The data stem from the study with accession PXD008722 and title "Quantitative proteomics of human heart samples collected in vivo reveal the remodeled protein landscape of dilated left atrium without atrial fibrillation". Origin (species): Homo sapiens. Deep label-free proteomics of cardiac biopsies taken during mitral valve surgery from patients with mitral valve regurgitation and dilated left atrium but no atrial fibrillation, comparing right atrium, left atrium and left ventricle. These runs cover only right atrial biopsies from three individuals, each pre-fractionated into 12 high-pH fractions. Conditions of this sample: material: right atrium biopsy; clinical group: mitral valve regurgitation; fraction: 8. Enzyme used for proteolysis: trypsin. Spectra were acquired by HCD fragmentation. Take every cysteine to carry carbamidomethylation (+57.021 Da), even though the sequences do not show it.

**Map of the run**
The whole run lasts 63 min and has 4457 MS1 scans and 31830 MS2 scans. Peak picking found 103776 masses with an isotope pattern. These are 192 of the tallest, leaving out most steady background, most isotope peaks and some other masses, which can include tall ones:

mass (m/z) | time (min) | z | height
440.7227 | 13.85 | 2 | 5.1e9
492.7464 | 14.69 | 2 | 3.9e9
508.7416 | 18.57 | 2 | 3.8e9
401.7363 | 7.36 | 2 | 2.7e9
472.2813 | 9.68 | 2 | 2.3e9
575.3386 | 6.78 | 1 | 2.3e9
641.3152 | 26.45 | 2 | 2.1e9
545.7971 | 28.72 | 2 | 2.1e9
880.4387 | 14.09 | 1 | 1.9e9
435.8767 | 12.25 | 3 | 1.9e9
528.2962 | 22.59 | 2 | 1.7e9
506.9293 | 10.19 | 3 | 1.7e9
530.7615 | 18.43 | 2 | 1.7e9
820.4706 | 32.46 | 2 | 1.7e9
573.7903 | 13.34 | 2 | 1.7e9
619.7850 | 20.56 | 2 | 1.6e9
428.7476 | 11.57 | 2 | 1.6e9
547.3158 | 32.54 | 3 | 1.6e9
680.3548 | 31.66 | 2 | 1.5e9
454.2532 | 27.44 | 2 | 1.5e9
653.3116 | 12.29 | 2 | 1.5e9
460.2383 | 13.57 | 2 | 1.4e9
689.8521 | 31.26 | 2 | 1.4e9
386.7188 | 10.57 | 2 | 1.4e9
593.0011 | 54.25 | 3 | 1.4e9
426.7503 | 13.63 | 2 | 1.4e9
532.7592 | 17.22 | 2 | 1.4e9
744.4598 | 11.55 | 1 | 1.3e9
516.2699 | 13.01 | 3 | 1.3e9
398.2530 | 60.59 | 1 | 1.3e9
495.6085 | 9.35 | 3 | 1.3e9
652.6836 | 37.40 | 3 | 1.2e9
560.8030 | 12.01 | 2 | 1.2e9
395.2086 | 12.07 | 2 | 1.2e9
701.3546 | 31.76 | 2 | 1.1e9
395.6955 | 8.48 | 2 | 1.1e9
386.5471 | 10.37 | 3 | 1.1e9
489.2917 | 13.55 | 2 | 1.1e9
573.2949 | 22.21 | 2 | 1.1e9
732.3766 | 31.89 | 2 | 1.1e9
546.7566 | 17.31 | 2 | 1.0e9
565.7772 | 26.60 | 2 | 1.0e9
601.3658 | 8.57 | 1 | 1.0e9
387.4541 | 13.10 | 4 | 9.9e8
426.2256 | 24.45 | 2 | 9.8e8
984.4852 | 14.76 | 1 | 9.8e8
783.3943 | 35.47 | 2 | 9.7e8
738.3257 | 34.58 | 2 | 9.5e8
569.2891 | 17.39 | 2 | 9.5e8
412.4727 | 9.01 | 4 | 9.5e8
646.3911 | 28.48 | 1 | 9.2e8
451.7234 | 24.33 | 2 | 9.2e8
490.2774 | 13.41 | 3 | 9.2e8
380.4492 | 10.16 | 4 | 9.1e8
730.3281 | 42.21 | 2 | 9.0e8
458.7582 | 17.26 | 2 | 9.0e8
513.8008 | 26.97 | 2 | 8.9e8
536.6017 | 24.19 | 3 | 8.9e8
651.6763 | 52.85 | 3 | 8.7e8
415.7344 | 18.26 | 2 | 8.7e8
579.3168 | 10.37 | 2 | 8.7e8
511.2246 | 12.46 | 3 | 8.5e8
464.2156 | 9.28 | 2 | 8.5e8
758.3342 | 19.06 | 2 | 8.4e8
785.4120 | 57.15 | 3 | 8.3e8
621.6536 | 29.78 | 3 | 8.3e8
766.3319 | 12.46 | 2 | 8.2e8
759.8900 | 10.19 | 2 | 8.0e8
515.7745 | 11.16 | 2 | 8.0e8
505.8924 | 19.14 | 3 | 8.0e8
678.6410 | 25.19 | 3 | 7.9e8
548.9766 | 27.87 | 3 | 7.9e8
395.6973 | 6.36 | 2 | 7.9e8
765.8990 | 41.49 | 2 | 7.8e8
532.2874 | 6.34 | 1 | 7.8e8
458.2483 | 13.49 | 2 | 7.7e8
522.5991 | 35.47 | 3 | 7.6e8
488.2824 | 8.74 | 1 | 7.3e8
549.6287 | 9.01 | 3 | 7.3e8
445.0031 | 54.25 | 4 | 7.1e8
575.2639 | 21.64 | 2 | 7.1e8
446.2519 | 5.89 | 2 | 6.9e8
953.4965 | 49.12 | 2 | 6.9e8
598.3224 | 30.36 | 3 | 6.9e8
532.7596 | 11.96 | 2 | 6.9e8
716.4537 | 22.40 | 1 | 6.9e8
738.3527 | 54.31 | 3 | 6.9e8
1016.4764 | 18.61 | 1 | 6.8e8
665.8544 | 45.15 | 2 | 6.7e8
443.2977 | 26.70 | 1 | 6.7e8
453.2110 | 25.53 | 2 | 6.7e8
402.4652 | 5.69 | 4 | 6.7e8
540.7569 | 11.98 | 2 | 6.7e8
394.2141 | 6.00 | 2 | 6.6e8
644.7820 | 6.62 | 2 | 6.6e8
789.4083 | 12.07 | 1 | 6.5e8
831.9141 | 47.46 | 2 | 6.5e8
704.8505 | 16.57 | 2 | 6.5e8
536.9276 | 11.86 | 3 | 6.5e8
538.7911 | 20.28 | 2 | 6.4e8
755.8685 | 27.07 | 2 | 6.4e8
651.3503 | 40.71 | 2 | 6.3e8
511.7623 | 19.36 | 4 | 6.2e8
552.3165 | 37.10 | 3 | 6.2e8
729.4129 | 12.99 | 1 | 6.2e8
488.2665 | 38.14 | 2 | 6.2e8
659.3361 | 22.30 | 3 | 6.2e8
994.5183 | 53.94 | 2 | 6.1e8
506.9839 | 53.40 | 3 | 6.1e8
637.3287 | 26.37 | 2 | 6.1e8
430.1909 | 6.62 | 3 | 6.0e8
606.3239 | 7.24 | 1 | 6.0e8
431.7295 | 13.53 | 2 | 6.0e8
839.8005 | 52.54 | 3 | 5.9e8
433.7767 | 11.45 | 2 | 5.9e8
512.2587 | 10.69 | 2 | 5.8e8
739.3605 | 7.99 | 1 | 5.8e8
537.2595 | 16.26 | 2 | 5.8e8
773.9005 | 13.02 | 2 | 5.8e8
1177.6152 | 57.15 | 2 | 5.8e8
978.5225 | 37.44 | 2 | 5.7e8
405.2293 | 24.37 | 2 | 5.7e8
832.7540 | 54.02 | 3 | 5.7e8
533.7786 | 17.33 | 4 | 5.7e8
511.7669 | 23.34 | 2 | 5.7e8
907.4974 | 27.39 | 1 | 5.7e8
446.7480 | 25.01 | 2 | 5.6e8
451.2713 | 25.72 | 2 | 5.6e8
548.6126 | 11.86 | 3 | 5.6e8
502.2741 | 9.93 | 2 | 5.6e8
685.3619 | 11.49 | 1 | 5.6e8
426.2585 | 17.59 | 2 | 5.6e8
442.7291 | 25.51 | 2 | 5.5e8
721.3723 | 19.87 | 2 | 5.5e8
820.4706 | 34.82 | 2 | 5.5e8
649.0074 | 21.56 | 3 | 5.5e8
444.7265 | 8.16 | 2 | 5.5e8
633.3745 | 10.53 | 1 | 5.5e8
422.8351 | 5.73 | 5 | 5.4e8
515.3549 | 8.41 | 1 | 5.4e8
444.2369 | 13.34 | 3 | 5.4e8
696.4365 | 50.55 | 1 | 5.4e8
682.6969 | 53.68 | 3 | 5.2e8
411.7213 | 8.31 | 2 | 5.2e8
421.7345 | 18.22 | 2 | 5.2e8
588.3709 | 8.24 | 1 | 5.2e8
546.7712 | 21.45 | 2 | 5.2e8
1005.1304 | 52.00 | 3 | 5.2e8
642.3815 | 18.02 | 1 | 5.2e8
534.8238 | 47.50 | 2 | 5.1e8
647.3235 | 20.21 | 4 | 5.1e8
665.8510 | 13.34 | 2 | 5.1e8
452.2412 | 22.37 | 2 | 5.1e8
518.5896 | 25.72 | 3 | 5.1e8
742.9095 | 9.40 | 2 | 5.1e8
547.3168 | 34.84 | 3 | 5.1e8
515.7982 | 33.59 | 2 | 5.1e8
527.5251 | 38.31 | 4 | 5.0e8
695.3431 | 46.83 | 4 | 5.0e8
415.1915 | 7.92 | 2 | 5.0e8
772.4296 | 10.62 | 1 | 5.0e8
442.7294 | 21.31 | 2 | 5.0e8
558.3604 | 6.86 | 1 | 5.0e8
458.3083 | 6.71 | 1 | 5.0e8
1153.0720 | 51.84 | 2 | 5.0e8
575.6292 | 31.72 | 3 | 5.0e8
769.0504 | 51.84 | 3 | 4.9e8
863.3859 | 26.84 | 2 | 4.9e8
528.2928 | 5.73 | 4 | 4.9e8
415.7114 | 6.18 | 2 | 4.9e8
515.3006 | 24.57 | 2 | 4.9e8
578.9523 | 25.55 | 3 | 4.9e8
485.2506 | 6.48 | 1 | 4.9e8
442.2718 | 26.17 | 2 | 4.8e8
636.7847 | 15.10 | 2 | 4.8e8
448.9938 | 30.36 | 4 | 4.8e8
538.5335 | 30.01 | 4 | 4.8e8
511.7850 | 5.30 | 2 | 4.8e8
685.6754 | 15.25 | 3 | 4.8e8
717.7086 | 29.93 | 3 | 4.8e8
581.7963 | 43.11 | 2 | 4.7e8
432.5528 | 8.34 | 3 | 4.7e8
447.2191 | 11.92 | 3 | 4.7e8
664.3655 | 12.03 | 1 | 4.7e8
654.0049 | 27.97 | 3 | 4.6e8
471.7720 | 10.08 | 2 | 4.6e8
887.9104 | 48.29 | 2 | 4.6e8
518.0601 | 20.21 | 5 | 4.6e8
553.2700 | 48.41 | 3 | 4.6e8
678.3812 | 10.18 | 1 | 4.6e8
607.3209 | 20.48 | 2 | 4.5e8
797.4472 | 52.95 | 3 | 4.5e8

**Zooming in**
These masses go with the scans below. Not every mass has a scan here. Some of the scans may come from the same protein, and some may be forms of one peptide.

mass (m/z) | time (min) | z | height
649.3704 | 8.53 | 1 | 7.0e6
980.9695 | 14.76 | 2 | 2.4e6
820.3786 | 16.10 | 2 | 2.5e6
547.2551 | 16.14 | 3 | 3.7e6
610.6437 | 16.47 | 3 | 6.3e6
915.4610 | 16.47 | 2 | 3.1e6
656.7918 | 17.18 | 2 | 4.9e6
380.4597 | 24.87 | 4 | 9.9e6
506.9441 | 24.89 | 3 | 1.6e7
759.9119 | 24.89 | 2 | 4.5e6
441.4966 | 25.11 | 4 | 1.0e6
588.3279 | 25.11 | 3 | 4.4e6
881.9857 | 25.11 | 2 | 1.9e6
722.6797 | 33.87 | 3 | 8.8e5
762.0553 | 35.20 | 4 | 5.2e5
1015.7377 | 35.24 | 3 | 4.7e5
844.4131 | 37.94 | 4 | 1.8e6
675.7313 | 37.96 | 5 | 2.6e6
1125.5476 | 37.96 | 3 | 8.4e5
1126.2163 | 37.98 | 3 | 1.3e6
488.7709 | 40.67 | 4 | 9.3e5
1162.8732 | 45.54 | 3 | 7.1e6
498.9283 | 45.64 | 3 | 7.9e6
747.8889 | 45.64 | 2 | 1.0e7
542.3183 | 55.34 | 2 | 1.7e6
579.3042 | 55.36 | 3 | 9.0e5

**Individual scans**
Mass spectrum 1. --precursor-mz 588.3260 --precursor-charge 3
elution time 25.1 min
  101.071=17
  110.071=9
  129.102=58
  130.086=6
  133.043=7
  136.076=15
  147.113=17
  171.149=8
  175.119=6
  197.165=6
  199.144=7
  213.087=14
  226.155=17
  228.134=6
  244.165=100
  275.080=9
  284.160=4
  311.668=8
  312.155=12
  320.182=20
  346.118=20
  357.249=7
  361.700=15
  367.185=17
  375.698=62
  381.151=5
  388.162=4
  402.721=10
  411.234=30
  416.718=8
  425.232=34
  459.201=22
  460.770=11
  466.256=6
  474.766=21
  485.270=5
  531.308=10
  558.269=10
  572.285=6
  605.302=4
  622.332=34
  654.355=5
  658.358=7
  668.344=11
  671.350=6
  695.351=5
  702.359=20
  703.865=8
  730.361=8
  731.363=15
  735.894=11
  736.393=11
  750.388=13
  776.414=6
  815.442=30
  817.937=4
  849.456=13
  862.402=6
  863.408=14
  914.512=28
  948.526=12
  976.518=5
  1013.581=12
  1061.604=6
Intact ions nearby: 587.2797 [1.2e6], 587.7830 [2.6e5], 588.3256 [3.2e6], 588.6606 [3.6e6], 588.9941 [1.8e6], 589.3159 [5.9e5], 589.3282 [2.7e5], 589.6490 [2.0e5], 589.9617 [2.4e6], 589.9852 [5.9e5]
Assignment: KIQDHQVVINCAIPK [confident]
Fragment annotation:
  147.11 y(1)
  244.17 y(2)
  357.25 y(3)
  702.36 y(6)
  815.44 y(7)
  914.51 y(8)
  1013.58 y(9)
  817.94 y(14)(2+)
  485.27 b(4)
  622.33 b(5)
  311.67 b(5)(2+)
  750.39 b(6)
  375.70 b(6)(2+)
  849.46 b(7)
  425.23 b(7)(2+)
  948.53 b(8)
  474.77 b(8)(2+)
  1061.60 b(9)
  531.31 b(9)(2+)
  668.34 b(11)(2+)
  703.87 b(12)(2+)
  129.10 y(1)-18
  130.09 y(1)-17
  226.16 y(2)-18
  605.30 b(5)-17
  367.19 b(6)-17(2+)
  416.72 b(7)-17(2+)
  466.26 b(8)-17(2+)
  695.35 b(12)-17(2+)
  171.15 internal VV-28
  199.14 internal VV
  228.13 internal QV
  275.08 internal NC
  346.12 internal NCA
  381.15 internal QDH
  388.16 internal INC
  459.20 internal INCA
  101.07 immonium Q
  110.07 immonium H
  133.04 immonium C(cam)

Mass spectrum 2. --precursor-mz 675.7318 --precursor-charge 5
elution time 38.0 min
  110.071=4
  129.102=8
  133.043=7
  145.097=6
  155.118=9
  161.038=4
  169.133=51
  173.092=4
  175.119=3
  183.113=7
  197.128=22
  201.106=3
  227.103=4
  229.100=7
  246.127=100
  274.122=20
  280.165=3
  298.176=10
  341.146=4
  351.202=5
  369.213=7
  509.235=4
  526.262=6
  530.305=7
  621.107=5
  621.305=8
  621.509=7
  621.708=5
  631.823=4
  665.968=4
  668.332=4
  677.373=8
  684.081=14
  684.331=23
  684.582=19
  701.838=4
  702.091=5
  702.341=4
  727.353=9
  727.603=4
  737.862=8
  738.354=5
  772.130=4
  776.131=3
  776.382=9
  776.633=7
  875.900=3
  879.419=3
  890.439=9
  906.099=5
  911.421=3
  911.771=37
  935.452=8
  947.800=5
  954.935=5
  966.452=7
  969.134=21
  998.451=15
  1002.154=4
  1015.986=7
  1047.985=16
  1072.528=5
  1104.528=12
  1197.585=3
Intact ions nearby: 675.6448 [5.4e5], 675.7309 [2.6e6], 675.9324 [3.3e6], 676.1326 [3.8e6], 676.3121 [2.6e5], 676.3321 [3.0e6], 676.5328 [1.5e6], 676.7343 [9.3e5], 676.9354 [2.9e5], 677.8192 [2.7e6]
Assignment: CLPVTAPENGKIVSSAM(ox)EPDREYHFGQAVR [confident]
Fragment annotation:
  175.12 y(1)
  530.31 y(5)
  677.37 y(6)
  631.82 y(10)(2+)
  737.86 y(12)(2+)
  875.90 y(14)(2+)
  911.42 y(15)(2+)
  954.94 y(16)(2+)
  998.45 y(17)(2+)
  665.97 y(17)(3+)
  1047.99 y(18)(2+)
  1104.53 y(19)(2+)
  879.42 y(23)(3+)
  911.77 y(24)(3+)
  935.45 y(25)(3+)
  969.13 y(26)(3+)
  1002.15 y(27)(3+)
  621.11 y(28)(5+)
  274.12 b(2)
  966.45 y(17)-64(2+)
  1015.99 y(18)-64(2+)
  1072.53 y(19)-64(2+)
  133.04 a(1)
  246.13 a(2)
  145.10 internal TA-28
  169.13 internal PV-28
  173.09 internal TA
  197.13 internal PV
  227.10 internal PE
  280.17 internal PVT-18
  298.18 internal PVT
  341.15 internal PEN
  369.21 internal PVTA
  526.26 internal PENGK
  110.07 immonium H
  621.31 y(28)(5+) M+1
  621.51 y(28)(5+) M+2
  621.71 y(28)(5+) M+3

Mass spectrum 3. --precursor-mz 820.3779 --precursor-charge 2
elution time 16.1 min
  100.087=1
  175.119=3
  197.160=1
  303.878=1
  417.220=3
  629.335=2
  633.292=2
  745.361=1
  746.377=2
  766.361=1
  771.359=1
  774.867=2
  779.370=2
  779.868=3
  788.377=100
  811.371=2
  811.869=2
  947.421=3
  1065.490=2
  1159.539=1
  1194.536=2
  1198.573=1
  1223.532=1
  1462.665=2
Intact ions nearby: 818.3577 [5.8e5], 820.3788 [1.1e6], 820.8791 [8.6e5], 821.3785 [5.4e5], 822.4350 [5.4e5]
Assignment: AAM(ox)RETW(diox)LSENQR [fairly confident]
Fragment annotation:
  175.12 y(1)
  417.22 y(3)
  633.29 y(5)
  746.38 y(6)
  1065.49 y(8)
  1194.54 y(9)
  1223.53 b(10)
  947.42 y(7)-17
  1159.54 b(10)-64
  788.38 p-64(2+)
  811.37 p-18(2+)
  811.87 p-17(2+)

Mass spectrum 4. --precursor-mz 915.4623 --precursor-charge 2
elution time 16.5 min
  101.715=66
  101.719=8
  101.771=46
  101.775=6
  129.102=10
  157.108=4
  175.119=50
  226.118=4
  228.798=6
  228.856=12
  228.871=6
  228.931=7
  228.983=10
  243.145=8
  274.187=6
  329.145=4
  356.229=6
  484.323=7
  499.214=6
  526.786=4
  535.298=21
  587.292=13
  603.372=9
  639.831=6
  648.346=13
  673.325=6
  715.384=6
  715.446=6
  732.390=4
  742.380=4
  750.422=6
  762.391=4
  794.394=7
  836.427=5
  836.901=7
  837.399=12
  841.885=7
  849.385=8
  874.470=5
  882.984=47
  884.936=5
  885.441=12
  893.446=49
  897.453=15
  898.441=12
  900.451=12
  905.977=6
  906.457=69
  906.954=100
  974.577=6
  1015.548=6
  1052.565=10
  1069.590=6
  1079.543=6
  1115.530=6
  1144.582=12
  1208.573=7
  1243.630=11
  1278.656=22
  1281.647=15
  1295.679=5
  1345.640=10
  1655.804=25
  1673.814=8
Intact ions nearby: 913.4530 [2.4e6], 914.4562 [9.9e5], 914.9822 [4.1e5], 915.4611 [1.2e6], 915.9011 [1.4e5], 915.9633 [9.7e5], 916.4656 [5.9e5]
Assignment: ASSTSTPEPTRKPWER [fairly confident]
Fragment annotation:
  175.12 y(1)
  587.29 y(4)
  715.38 y(5)
  1069.59 y(8)
  535.30 y(8)(2+)
  1295.68 y(10)
  648.35 y(10)(2+)
  742.38 y(12)(2+)
  836.43 y(14)(2+)
  1115.53 b(11)
  1243.63 b(12)
  1655.80 b(15)
  157.11 y(1)-18
  1052.57 y(8)-17
  526.79 y(8)-17(2+)
  1278.66 y(10)-17
  639.83 y(10)-17(2+)
  329.15 b(4)-18
  906.46 p-18(2+)
  906.95 p-17(2+)

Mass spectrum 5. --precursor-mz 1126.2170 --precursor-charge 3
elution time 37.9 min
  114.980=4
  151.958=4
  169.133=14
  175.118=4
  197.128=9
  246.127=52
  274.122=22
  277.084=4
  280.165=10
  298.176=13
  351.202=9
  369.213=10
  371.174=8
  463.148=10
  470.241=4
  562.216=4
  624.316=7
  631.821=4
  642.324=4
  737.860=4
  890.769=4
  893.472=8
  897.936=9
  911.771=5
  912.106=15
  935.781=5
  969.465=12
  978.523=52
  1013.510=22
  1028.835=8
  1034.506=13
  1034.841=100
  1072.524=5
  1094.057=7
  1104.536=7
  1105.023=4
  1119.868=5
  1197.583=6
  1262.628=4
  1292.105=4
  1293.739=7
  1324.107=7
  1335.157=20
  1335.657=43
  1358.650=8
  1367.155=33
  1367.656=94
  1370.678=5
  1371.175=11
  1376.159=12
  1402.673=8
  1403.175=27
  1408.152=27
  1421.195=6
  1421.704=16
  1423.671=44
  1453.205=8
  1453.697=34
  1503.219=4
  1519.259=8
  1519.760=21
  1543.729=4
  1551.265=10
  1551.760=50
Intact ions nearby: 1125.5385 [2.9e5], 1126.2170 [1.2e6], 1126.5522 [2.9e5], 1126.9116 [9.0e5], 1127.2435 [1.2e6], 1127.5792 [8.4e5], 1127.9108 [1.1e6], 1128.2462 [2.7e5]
Assignment: CLPVTAPENGKIVSSAM(ox)EPDREYHFGQAVR isolated at M+2 [leaning] or CLPVTAPEN(deam)GKIVSSAM(ox)EPDREYHFGQAVR isolated at M+1 [doubtful]
The 1 Da shift has two readings: isotope or deamidation.
Fragment annotation, assuming the first:
  175.12 y(1)
  1262.63 y(10)
  631.82 y(10)(2+)
  737.86 y(12)(2+)
  1104.54 y(19)(2+)
  1367.16 y(24)(2+)
  1402.67 y(25)(2+)
  1453.21 y(26)(2+)
  1551.27 y(28)(2+)
  1034.51 y(28)(3+)
  274.12 b(2)
  371.17 b(3)
  470.24 b(4)
  642.32 b(6)
  1072.52 y(19)-64(2+)
  1335.16 y(24)-64(2+)
  1358.65 y(24)-17(2+)
  1370.68 y(25)-64(2+)
  1421.20 y(26)-64(2+)
  1519.26 y(28)-64(2+)
  624.32 b(6)-18
  246.13 a(2)
  1119.87 p-17(3+)
  1034.84 y(28)(3+) M+1
  1335.66 y(24)-64(2+) M+1
  1367.66 y(24)(2+) M+1
  1371.18 y(25)-64(2+) M+1
  1403.18 y(25)(2+) M+1
  1421.70 y(26)-64(2+) M+1
  1453.70 y(26)(2+) M+1
  1519.76 y(28)-64(2+) M+1
  1551.76 y(28)(2+) M+1

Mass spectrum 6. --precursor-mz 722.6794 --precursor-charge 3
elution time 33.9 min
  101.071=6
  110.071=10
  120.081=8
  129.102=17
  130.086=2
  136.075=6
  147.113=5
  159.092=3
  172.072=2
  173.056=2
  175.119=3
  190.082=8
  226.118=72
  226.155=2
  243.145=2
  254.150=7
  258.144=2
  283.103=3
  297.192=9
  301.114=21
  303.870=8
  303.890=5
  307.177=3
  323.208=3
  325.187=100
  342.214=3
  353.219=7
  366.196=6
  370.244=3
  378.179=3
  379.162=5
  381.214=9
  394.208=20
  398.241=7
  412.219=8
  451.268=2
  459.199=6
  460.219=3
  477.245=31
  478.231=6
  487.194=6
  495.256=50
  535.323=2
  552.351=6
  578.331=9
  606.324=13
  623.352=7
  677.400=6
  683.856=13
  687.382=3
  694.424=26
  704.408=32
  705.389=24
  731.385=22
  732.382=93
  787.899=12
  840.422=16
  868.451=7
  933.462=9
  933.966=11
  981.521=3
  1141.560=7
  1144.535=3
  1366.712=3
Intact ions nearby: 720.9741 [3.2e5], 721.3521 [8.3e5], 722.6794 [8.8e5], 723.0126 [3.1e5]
Assignment: N(deam)GQWSEPPKCLHPCVISR [fairly confident] or NGQ(deam)WSEPPKCLHPCVISR [doubtful]
Positional isomers that this scan does not fully resolve.
Fragment annotation, assuming the first:
  175.12 y(1)
  731.39 y(6)
  366.20 y(6)(2+)
  868.45 y(7)
  981.52 y(8)
  1141.56 y(9)
  1366.71 y(11)
  683.86 y(11)(2+)
  732.38 y(12)(2+)
  840.42 y(14)(2+)
  933.46 y(15)(2+)
  173.06 b(2)
  301.11 b(3)
  487.19 b(4)
  787.90 y(13)-18(2+)
  283.10 b(3)-18
  459.20 a(4)
  323.21 internal PPK
  460.22 internal CVIS
  101.07 immonium Q
  110.07 immonium H
  159.09 immonium W
  933.97 y(15)(2+) M+1

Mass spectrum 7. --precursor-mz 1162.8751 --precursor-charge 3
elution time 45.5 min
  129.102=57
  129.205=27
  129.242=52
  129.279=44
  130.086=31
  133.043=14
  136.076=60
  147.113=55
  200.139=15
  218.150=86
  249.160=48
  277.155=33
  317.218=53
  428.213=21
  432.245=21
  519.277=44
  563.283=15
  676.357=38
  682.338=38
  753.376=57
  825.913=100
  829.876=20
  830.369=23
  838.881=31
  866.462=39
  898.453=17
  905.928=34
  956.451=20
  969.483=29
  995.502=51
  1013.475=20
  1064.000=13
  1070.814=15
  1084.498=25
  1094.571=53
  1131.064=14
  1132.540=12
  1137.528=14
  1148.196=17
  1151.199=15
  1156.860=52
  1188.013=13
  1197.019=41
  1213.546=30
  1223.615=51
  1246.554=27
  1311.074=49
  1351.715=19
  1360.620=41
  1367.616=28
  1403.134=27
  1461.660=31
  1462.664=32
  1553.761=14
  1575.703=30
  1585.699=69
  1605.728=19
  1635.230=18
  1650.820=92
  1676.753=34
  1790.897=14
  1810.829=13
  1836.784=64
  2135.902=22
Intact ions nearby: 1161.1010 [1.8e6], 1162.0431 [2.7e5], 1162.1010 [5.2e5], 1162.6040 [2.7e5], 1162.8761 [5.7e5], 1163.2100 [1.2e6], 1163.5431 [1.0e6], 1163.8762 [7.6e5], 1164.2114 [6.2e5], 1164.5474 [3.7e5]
Assignment: YLTNAYSRDEFTNTCPSDKEVEIAYSDVAK [confident]
Fragment annotation:
  147.11 y(1)
  218.15 y(2)
  317.22 y(3)
  432.25 y(4)
  519.28 y(5)
  682.34 y(6)
  753.38 y(7)
  866.46 y(8)
  995.50 y(9)
  1094.57 y(10)
  1223.62 y(11)
  1351.72 y(12)
  676.36 y(12)(2+)
  1553.76 y(14)
  1650.82 y(15)
  825.91 y(15)(2+)
  905.93 y(16)(2+)
  956.45 y(17)(2+)
  1013.48 y(18)(2+)
  1064.00 y(19)(2+)
  1137.53 y(20)(2+)
  1462.66 y(25)(2+)
  1605.73 y(28)(2+)
  1070.81 y(28)(3+)
  277.16 b(2)
  563.28 b(5)
  969.48 b(8)
  1084.50 b(9)
  1213.55 b(10)
  1360.62 b(11)
  1461.66 b(12)
  1575.70 b(13)
  1676.75 b(14)
  838.88 b(14)(2+)
  1836.78 b(15)
  2135.90 b(18)
  1197.02 b(20)(2+)
  1246.55 b(21)(2+)
  1311.07 b(22)(2+)
  1367.62 b(23)(2+)
  1403.13 b(24)(2+)
  1585.70 b(27)(2+)
  1635.23 b(28)(2+)
  129.10 y(1)-18
  130.09 y(1)-17
  200.14 y(2)-18
  829.88 b(14)-18(2+)
  830.37 b(14)-17(2+)
  1188.01 b(20)-18(2+)
  249.16 a(2)
  1156.86 p-18(3+)
  428.21 internal PSDK
  133.04 immonium C(cam)
  136.08 immonium Y

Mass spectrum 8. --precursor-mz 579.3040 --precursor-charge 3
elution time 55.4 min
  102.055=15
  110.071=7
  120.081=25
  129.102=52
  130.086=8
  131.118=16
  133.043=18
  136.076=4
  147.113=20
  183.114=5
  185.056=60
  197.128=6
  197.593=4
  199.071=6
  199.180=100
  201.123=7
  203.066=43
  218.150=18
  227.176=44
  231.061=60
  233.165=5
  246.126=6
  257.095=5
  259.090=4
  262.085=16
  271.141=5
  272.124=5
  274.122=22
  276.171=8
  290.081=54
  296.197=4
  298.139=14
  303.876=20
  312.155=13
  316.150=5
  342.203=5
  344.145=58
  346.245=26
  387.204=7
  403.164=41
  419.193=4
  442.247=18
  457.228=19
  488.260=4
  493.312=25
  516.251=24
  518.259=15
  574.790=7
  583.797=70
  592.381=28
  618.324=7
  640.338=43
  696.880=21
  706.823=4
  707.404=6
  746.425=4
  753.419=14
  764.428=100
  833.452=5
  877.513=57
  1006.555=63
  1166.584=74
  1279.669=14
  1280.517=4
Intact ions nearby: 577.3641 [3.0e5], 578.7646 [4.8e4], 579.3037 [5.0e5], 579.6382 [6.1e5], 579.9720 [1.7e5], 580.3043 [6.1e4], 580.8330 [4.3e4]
Assignment: DDIIICEIGDVFKAK [confident]
Fragment annotation:
  147.11 y(1)
  218.15 y(2)
  346.25 y(3)
  493.31 y(4)
  592.38 y(5)
  707.40 y(6)
  764.43 y(7)
  877.51 y(8)
  1006.56 y(9)
  1166.58 y(10)
  583.80 y(10)(2+)
  1279.67 y(11)
  640.34 y(11)(2+)
  696.88 y(12)(2+)
  753.42 y(13)(2+)
  231.06 b(2)
  344.15 b(3)
  457.23 b(4)
  129.10 y(1)-18
  130.09 y(1)-17
  201.12 y(2)-17
  746.43 y(7)-18
  574.79 y(10)-18(2+)
  203.07 a(2)
  316.15 a(3)
  199.18 internal II-28
  227.18 internal II
  246.13 internal IC-28
  262.09 internal CE-28
  272.12 internal GDV
  274.12 internal IC
  276.17 internal FK
  290.08 internal CE
  342.20 internal DII
  387.20 internal IIC
  403.16 internal ICE
  419.19 internal GDVF
  516.25 internal IICE
  102.06 immonium E
  120.08 immonium F
  133.04 immonium C(cam)

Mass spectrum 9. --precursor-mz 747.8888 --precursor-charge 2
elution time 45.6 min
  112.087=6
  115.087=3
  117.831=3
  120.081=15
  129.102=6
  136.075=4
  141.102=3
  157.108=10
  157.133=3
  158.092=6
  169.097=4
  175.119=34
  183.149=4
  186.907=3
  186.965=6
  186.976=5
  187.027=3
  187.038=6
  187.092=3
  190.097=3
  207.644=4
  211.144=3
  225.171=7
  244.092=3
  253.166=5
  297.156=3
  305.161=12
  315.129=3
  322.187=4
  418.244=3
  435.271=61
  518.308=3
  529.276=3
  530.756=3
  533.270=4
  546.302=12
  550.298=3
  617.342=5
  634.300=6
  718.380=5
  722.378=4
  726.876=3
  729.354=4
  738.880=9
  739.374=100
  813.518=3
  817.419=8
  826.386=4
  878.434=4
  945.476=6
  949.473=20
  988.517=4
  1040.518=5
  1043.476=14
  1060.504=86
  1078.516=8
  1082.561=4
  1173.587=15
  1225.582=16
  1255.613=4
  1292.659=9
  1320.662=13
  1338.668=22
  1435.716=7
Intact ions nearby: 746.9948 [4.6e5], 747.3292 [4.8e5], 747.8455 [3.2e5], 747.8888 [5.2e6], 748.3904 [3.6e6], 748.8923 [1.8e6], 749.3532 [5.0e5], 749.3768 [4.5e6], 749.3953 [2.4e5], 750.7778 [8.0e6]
Assignment: RLFEAEAQDLFR [confident]
Fragment annotation:
  175.12 y(1)
  322.19 y(2)
  435.27 y(3)
  550.30 y(4)
  878.43 y(7)
  949.47 y(8)
  1078.52 y(9)
  1225.58 y(10)
  1338.67 y(11)
  546.30 b(4)
  617.34 b(5)
  817.42 b(7)
  945.48 b(8)
  1060.50 b(9)
  530.76 b(9)(2+)
  1173.59 b(10)
  1320.66 b(11)
  157.11 y(1)-18
  158.09 y(1)-17
  305.16 y(2)-17
  418.24 y(3)-17
  533.27 y(4)-17
  253.17 b(2)-17
  529.28 b(4)-17
  729.35 b(6)-17
  1043.48 b(9)-17
  518.31 a(4)
  1292.66 a(11)
  738.88 p-18(2+)
  739.37 p-17(2+)
  244.09 internal QD
  315.13 internal AQD
  112.09 immonium R-17
  120.08 immonium F

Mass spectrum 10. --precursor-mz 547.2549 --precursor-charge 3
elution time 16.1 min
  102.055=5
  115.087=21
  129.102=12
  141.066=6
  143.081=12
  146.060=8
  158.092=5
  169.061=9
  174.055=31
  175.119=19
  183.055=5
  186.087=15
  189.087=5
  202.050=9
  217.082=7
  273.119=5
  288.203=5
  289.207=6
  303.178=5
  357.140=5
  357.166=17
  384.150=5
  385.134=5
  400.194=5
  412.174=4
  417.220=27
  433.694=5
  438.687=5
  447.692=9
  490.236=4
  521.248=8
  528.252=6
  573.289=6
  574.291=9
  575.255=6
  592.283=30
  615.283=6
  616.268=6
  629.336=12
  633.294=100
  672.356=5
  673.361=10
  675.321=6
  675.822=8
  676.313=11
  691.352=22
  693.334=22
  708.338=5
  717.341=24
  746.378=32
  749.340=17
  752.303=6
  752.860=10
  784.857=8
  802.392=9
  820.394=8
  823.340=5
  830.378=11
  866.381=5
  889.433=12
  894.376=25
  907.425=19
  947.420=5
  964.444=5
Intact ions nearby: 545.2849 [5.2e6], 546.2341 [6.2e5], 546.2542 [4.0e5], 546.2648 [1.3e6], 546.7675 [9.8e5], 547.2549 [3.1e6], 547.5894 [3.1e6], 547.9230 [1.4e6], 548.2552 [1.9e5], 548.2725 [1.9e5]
The same neutral mass as scan 3, at another charge and at about the same time. Shared peaks include scan 3's y(1), y(3), y(5) and y(6).
Assignment: AAM(ox)RETW(diox)LSENQR [fairly confident]
Fragment annotation:
  175.12 y(1)
  303.18 y(2)
  417.22 y(3)
  633.29 y(5)
  746.38 y(6)
  964.44 y(7)
  675.82 y(10)(2+)
  749.34 y(11)(2+)
  784.86 y(12)(2+)
  143.08 b(2)
  575.26 b(5)
  676.31 b(6)
  894.38 b(7)
  447.69 b(7)(2+)
  158.09 y(1)-17
  400.19 y(3)-17
  528.25 y(4)-18
  615.28 y(5)-18
  616.27 y(5)-17
  947.42 y(7)-17
  717.34 y(11)-64(2+)
  752.86 y(12)-64(2+)
  830.38 b(7)-64
  438.69 b(7)-18(2+)
  115.09 a(2)
  866.38 a(7)
  189.09 internal SE-28
  217.08 internal SE
  102.06 immonium E

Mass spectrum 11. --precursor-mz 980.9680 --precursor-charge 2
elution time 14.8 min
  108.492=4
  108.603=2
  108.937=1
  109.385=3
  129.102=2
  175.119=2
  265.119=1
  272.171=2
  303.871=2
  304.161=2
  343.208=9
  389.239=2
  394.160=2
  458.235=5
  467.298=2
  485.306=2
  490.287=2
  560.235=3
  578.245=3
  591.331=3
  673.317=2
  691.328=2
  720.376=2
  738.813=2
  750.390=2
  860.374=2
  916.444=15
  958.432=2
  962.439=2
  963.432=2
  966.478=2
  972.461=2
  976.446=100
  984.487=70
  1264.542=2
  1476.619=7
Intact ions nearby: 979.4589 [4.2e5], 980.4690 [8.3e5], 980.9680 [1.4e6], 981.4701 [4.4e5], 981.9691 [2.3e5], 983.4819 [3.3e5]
Assignment: KIKDPDASKPEDW(diox)DER [doubtful]
Fragment annotation:
  175.12 y(1)
  304.16 y(2)
  1264.54 y(10)
  1476.62 y(12)
  738.81 y(12)(2+)
  860.37 y(14)(2+)
  485.31 b(4)
  467.30 b(4)-18

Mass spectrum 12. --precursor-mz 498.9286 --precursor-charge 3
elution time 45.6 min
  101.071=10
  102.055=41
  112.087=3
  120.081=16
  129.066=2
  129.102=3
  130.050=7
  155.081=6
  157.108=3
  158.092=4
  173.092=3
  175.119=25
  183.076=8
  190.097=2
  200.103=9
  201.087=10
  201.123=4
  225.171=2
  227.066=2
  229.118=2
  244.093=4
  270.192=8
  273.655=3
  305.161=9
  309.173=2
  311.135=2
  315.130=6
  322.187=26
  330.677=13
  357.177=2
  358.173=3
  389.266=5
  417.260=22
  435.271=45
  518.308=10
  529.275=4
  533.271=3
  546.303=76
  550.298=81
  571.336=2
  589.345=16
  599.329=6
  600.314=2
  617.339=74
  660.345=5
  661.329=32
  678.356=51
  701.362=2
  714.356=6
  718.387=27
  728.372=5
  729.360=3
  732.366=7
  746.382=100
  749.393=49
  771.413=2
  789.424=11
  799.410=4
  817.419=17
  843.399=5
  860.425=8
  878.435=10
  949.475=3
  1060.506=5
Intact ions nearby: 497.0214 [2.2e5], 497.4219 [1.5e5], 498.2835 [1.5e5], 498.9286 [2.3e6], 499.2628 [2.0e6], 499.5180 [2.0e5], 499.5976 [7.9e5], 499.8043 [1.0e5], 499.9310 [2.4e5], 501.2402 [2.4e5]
The same neutral mass as scan 9, at another charge and at about the same time. Recurring here: scan 9's b(7), b(9), y(1), y(2), y(3), y(4), y(7) and y(8).
Assignment: RLFEAEAQDLFR [confident]
Fragment annotation:
  175.12 y(1)
  322.19 y(2)
  435.27 y(3)
  550.30 y(4)
  678.36 y(5)
  749.39 y(6)
  878.44 y(7)
  949.48 y(8)
  270.19 b(2)
  417.26 b(3)
  546.30 b(4)
  273.66 b(4)(2+)
  617.34 b(5)
  309.17 b(5)(2+)
  746.38 b(6)
  817.42 b(7)
  1060.51 b(9)
  157.11 y(1)-18
  158.09 y(1)-17
  305.16 y(2)-17
  533.27 y(4)-17
  660.35 y(5)-18
  661.33 y(5)-17
  330.68 y(5)-18(2+)
  732.37 y(6)-17
  860.43 y(7)-18
  529.28 b(4)-17
  599.33 b(5)-18
  600.31 b(5)-17
  728.37 b(6)-18
  729.36 b(6)-17
  799.41 b(7)-18
  389.27 a(3)
  518.31 a(4)
  589.35 a(5)
  718.39 a(6)
  789.42 a(7)
  173.09 internal EA-28
  183.08 internal EA-18
  200.10 internal AQ
  201.09 internal EA
  201.12 internal DL-28
  229.12 internal DL
  244.09 internal QD
  315.13 internal AQD
  357.18 internal QDL
  101.07 immonium Q
  102.06 immonium E
  112.09 immonium R-17
  120.08 immonium F

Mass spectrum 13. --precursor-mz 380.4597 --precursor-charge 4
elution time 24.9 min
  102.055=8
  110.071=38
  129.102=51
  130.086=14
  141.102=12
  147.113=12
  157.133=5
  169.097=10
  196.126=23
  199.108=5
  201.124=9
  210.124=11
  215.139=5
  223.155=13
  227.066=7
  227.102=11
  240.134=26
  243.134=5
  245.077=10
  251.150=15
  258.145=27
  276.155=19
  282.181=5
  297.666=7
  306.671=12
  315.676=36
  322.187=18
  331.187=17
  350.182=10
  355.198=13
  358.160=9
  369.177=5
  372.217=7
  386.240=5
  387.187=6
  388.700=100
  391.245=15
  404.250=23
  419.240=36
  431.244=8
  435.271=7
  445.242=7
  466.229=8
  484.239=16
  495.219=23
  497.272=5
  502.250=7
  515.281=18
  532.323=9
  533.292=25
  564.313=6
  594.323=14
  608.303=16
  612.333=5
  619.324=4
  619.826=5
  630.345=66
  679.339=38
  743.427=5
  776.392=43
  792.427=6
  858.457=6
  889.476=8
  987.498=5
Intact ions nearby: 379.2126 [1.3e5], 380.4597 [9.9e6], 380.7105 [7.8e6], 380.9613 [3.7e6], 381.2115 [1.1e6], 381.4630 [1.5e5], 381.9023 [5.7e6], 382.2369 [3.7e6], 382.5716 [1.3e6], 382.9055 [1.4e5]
Assignment: PALHIEDLPEKEK [confident]
Fragment annotation:
  147.11 y(1)
  276.16 y(2)
  404.25 y(3)
  533.29 y(4)
  630.35 y(5)
  315.68 y(5)(2+)
  743.43 y(6)
  372.22 y(6)(2+)
  858.46 y(7)
  987.50 y(8)
  619.32 y(10)(2+)
  169.10 b(2)
  282.18 b(3)
  419.24 b(4)
  210.12 b(4)(2+)
  532.32 b(5)
  331.19 b(6)(2+)
  776.39 b(7)
  388.70 b(7)(2+)
  889.48 b(8)
  445.24 b(8)(2+)
  129.10 y(1)-18
  130.09 y(1)-17
  258.15 y(2)-18
  386.24 y(3)-18
  515.28 y(4)-18
  612.33 y(5)-18
  306.67 y(5)-18(2+)
  141.10 a(2)
  391.25 a(4)
  199.11 internal PE-28
  215.14 internal IE-28
  223.16 internal LH-28
  227.07 internal ED-18
  227.10 internal PE
  243.13 internal IE
  245.08 internal ED
  251.15 internal LH
  322.19 internal ALH
  355.20 internal PEK
  358.16 internal IED
  369.18 internal EKE-18
  387.19 internal EKE
  435.27 internal ALHI
  484.24 internal PEKE
  495.22 internal HIED
  102.06 immonium E
  110.07 immonium H
  619.83 y(10)(2+) M+1

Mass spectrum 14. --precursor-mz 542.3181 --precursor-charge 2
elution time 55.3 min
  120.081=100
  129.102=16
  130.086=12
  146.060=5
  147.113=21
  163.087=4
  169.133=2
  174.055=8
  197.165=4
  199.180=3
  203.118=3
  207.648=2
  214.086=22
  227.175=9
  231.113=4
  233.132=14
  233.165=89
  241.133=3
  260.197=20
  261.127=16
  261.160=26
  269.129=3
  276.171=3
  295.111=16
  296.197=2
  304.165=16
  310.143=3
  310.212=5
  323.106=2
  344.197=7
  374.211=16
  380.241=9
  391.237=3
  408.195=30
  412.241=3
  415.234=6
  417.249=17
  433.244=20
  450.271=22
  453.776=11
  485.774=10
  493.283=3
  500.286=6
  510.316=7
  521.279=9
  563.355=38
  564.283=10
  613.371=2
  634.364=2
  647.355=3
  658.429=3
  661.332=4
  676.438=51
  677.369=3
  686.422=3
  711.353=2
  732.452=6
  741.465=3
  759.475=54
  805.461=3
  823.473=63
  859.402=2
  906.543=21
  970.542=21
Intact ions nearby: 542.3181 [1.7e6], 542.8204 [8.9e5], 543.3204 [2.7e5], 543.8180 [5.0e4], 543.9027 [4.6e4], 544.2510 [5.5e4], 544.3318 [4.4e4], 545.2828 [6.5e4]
Assignment: LFM(ox)ILW(kyn)LK [fairly confident]
Fragment annotation:
  147.11 y(1)
  260.20 y(2)
  450.27 y(3)
  563.36 y(4)
  676.44 y(5)
  823.47 y(6)
  412.24 y(6)(2+)
  970.54 y(7)
  485.77 y(7)(2+)
  261.16 b(2)
  408.20 b(3)
  521.28 b(4)
  634.36 b(5)
  129.10 y(1)-18
  130.09 y(1)-17
  433.24 y(3)-17
  759.48 y(6)-64
  380.24 y(6)-64(2+)
  906.54 y(7)-64
  453.78 y(7)-64(2+)
  344.20 b(3)-64
  233.17 a(2)
  493.28 a(4)
  510.32 p-64(2+)
  199.18 internal IL-28
  227.18 internal IL
  233.13 internal M(ox)I-28
  261.13 internal M(ox)I
  276.17 internal LW(kyn)-28
  295.11 internal FM(ox)
  304.17 internal LW(kyn)
  374.21 internal M(ox)IL
  417.25 internal ILW(kyn)
  564.28 internal M(ox)ILW(kyn)
  120.08 immonium F

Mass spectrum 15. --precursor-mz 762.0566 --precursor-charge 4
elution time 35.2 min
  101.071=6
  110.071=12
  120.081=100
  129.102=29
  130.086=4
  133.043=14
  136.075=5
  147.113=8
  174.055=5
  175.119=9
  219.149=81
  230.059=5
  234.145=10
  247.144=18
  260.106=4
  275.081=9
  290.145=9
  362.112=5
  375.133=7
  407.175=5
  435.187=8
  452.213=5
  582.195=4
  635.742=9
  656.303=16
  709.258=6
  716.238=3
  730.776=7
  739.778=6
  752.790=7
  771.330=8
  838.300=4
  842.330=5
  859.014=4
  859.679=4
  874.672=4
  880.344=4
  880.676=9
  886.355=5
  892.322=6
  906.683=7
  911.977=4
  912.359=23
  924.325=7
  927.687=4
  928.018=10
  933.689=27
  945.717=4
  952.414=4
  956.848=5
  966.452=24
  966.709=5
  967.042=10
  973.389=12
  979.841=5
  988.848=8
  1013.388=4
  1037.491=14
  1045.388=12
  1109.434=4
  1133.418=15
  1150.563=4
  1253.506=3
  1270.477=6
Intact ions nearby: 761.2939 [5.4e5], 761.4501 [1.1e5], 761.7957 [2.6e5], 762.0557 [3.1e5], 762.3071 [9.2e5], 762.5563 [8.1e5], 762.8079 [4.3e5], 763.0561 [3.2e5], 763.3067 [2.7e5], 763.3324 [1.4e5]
Assignment: FVCNSGYKIEGDEEM(ox)HCSDDGFW(diox)SK [fairly confident]
Fragment annotation:
  147.11 y(1)
  234.15 y(2)
  452.21 y(3)
  656.30 y(5)
  771.33 y(6)
  886.36 y(7)
  973.39 y(8)
  1133.42 y(9)
  1270.48 y(10)
  635.74 y(10)(2+)
  709.26 y(11)(2+)
  838.30 y(13)(2+)
  924.33 y(15)(2+)
  988.85 y(16)(2+)
  1045.39 y(17)(2+)
  1109.43 y(18)(2+)
  842.33 y(21)(3+)
  880.34 y(22)(3+)
  933.69 y(23)(3+)
  966.71 y(24)(3+)
  247.14 b(2)
  407.18 b(3)
  967.04 b(24)(3+)
  129.10 y(1)-18
  130.09 y(1)-17
  435.19 y(3)-17
  892.32 y(15)-64(2+)
  956.85 y(16)-64(2+)
  979.84 y(16)-18(2+)
  1013.39 y(17)-64(2+)
  219.15 a(2)
  260.11 internal VC
  275.08 internal CN
  362.11 internal CNS
  110.07 immonium H
  120.08 immonium F
  133.04 immonium C(cam)
  136.08 immonium Y
  880.68 y(22)(3+) M+1

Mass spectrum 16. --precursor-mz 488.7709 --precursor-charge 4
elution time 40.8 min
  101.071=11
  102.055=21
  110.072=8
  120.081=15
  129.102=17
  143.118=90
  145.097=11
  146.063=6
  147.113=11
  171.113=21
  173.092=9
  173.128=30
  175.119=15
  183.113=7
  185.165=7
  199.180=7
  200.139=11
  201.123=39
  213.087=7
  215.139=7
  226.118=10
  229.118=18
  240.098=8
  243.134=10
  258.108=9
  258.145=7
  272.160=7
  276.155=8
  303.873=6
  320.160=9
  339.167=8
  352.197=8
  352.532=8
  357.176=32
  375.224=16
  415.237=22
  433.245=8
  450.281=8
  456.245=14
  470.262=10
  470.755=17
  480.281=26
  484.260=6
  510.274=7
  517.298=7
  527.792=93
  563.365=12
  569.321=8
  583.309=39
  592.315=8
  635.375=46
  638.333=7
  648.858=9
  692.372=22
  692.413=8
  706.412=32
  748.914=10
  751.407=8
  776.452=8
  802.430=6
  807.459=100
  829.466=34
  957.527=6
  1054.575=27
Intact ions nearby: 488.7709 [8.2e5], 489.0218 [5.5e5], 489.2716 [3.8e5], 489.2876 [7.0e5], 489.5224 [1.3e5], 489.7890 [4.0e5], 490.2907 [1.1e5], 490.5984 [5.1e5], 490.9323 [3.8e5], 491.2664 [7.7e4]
Assignment: VEQVLSLEPQHELKFR [confident]
Fragment annotation:
  175.12 y(1)
  450.28 y(3)
  563.37 y(4)
  692.41 y(5)
  829.47 y(6)
  415.24 y(6)(2+)
  957.53 y(7)
  1054.58 y(8)
  527.79 y(8)(2+)
  352.20 y(8)(3+)
  592.32 y(9)(2+)
  648.86 y(10)(2+)
  692.37 y(11)(2+)
  748.91 y(12)(2+)
  229.12 b(2)
  357.18 b(3)
  456.25 b(4)
  470.26 y(7)-18(2+)
  470.76 y(7)-17(2+)
  583.31 y(9)-18(2+)
  339.17 b(3)-18
  201.12 a(2)
  215.14 internal LE-28
  226.12 internal PQ
  240.10 internal EQ-18
  243.13 internal LE
  258.11 internal EQ
  101.07 immonium Q
  102.06 immonium E
  110.07 immonium H
  120.08 immonium F
  352.53 y(8)(3+) M+1
Probably co-isolated: GITAFIVEK, charge 2, m/z 489.29; its peaks: y(1) 147.11, b(2) 171.11, b(3) 272.16, y(2) 276.16, y(3) 375.22, y(5) 635.38, y(6) 706.41, y(7) 807.46

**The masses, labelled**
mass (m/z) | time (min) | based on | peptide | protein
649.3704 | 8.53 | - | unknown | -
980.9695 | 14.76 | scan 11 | KIKDPDASKPEDW(diox)DER (only a guess) | CALR, if the peptide is right
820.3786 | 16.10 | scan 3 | AAM(ox)RETW(diox)LSENQR | SPTBN1 (or a close relative)
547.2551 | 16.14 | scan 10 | AAM(ox)RETW(diox)LSENQR | SPTBN1 (or a close relative)
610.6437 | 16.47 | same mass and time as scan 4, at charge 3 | ASSTSTPEPTRKPWER | ENAH
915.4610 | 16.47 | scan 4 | ASSTSTPEPTRKPWER | ENAH
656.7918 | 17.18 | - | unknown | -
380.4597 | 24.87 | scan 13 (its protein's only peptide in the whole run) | PALHIEDLPEKEK | GNG11 (rests on one peptide)
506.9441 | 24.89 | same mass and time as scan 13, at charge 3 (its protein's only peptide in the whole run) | PALHIEDLPEKEK | GNG11 (rests on one peptide)
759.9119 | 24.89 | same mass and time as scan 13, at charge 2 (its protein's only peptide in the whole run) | PALHIEDLPEKEK | GNG11 (rests on one peptide)
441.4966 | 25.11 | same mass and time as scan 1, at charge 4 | KIQDHQVVINCAIPK | ENAH
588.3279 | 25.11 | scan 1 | KIQDHQVVINCAIPK | ENAH
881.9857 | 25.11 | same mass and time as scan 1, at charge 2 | KIQDHQVVINCAIPK | ENAH
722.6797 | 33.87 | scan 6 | N(deam)GQWSEPPKCLHPCVISR (site uncertain) | CFH (or a close relative)
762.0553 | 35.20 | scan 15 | FVCNSGYKIEGDEEM(ox)HCSDDGFW(diox)SK | CFH
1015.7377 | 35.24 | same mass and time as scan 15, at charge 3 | FVCNSGYKIEGDEEM(ox)HCSDDGFW(diox)SK | CFH
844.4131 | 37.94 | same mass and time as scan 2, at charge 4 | CLPVTAPENGKIVSSAM(ox)EPDREYHFGQAVR | CFH
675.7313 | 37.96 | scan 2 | CLPVTAPENGKIVSSAM(ox)EPDREYHFGQAVR | CFH
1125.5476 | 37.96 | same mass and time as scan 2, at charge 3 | CLPVTAPENGKIVSSAM(ox)EPDREYHFGQAVR | CFH
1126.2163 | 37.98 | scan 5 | CLPVTAPENGKIVSSAM(ox)EPDREYHFGQAVR isolated at M+2 (uncertain) | CFH
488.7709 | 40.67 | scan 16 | VEQVLSLEPQHELKFR | VAPB
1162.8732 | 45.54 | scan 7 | YLTNAYSRDEFTNTCPSDKEVEIAYSDVAK | CLIC4
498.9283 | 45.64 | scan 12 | RLFEAEAQDLFR | EHD4
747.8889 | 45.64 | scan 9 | RLFEAEAQDLFR | EHD4
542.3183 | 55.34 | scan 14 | LFM(ox)ILW(kyn)LK | CLIC4 (or a close relative)
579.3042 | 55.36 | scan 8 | DDIIICEIGDVFKAK | SAMM50

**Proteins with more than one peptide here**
- Scans 1 and 4: 2 peptides of Protein enabled homolog (ENAH, Q8N8S7). These scans cover residues 52-66 and 484-499 of its 591 residues.
- Scans 2, 5, 6 and 15: 3 peptides of Complement factor H (CFH, P08603). These scans cover residues 146-200 and 1154-1171 of its 1231 residues. 1 of the peptides could also come from a close relative.
- Scans 7 and 14: 2 peptides of Chloride intracellular channel protein 4 (CLIC4, Q9Y696). These scans cover residues 41-48 and 220-249 of its 253 residues. 1 of the peptides could also come from a close relative.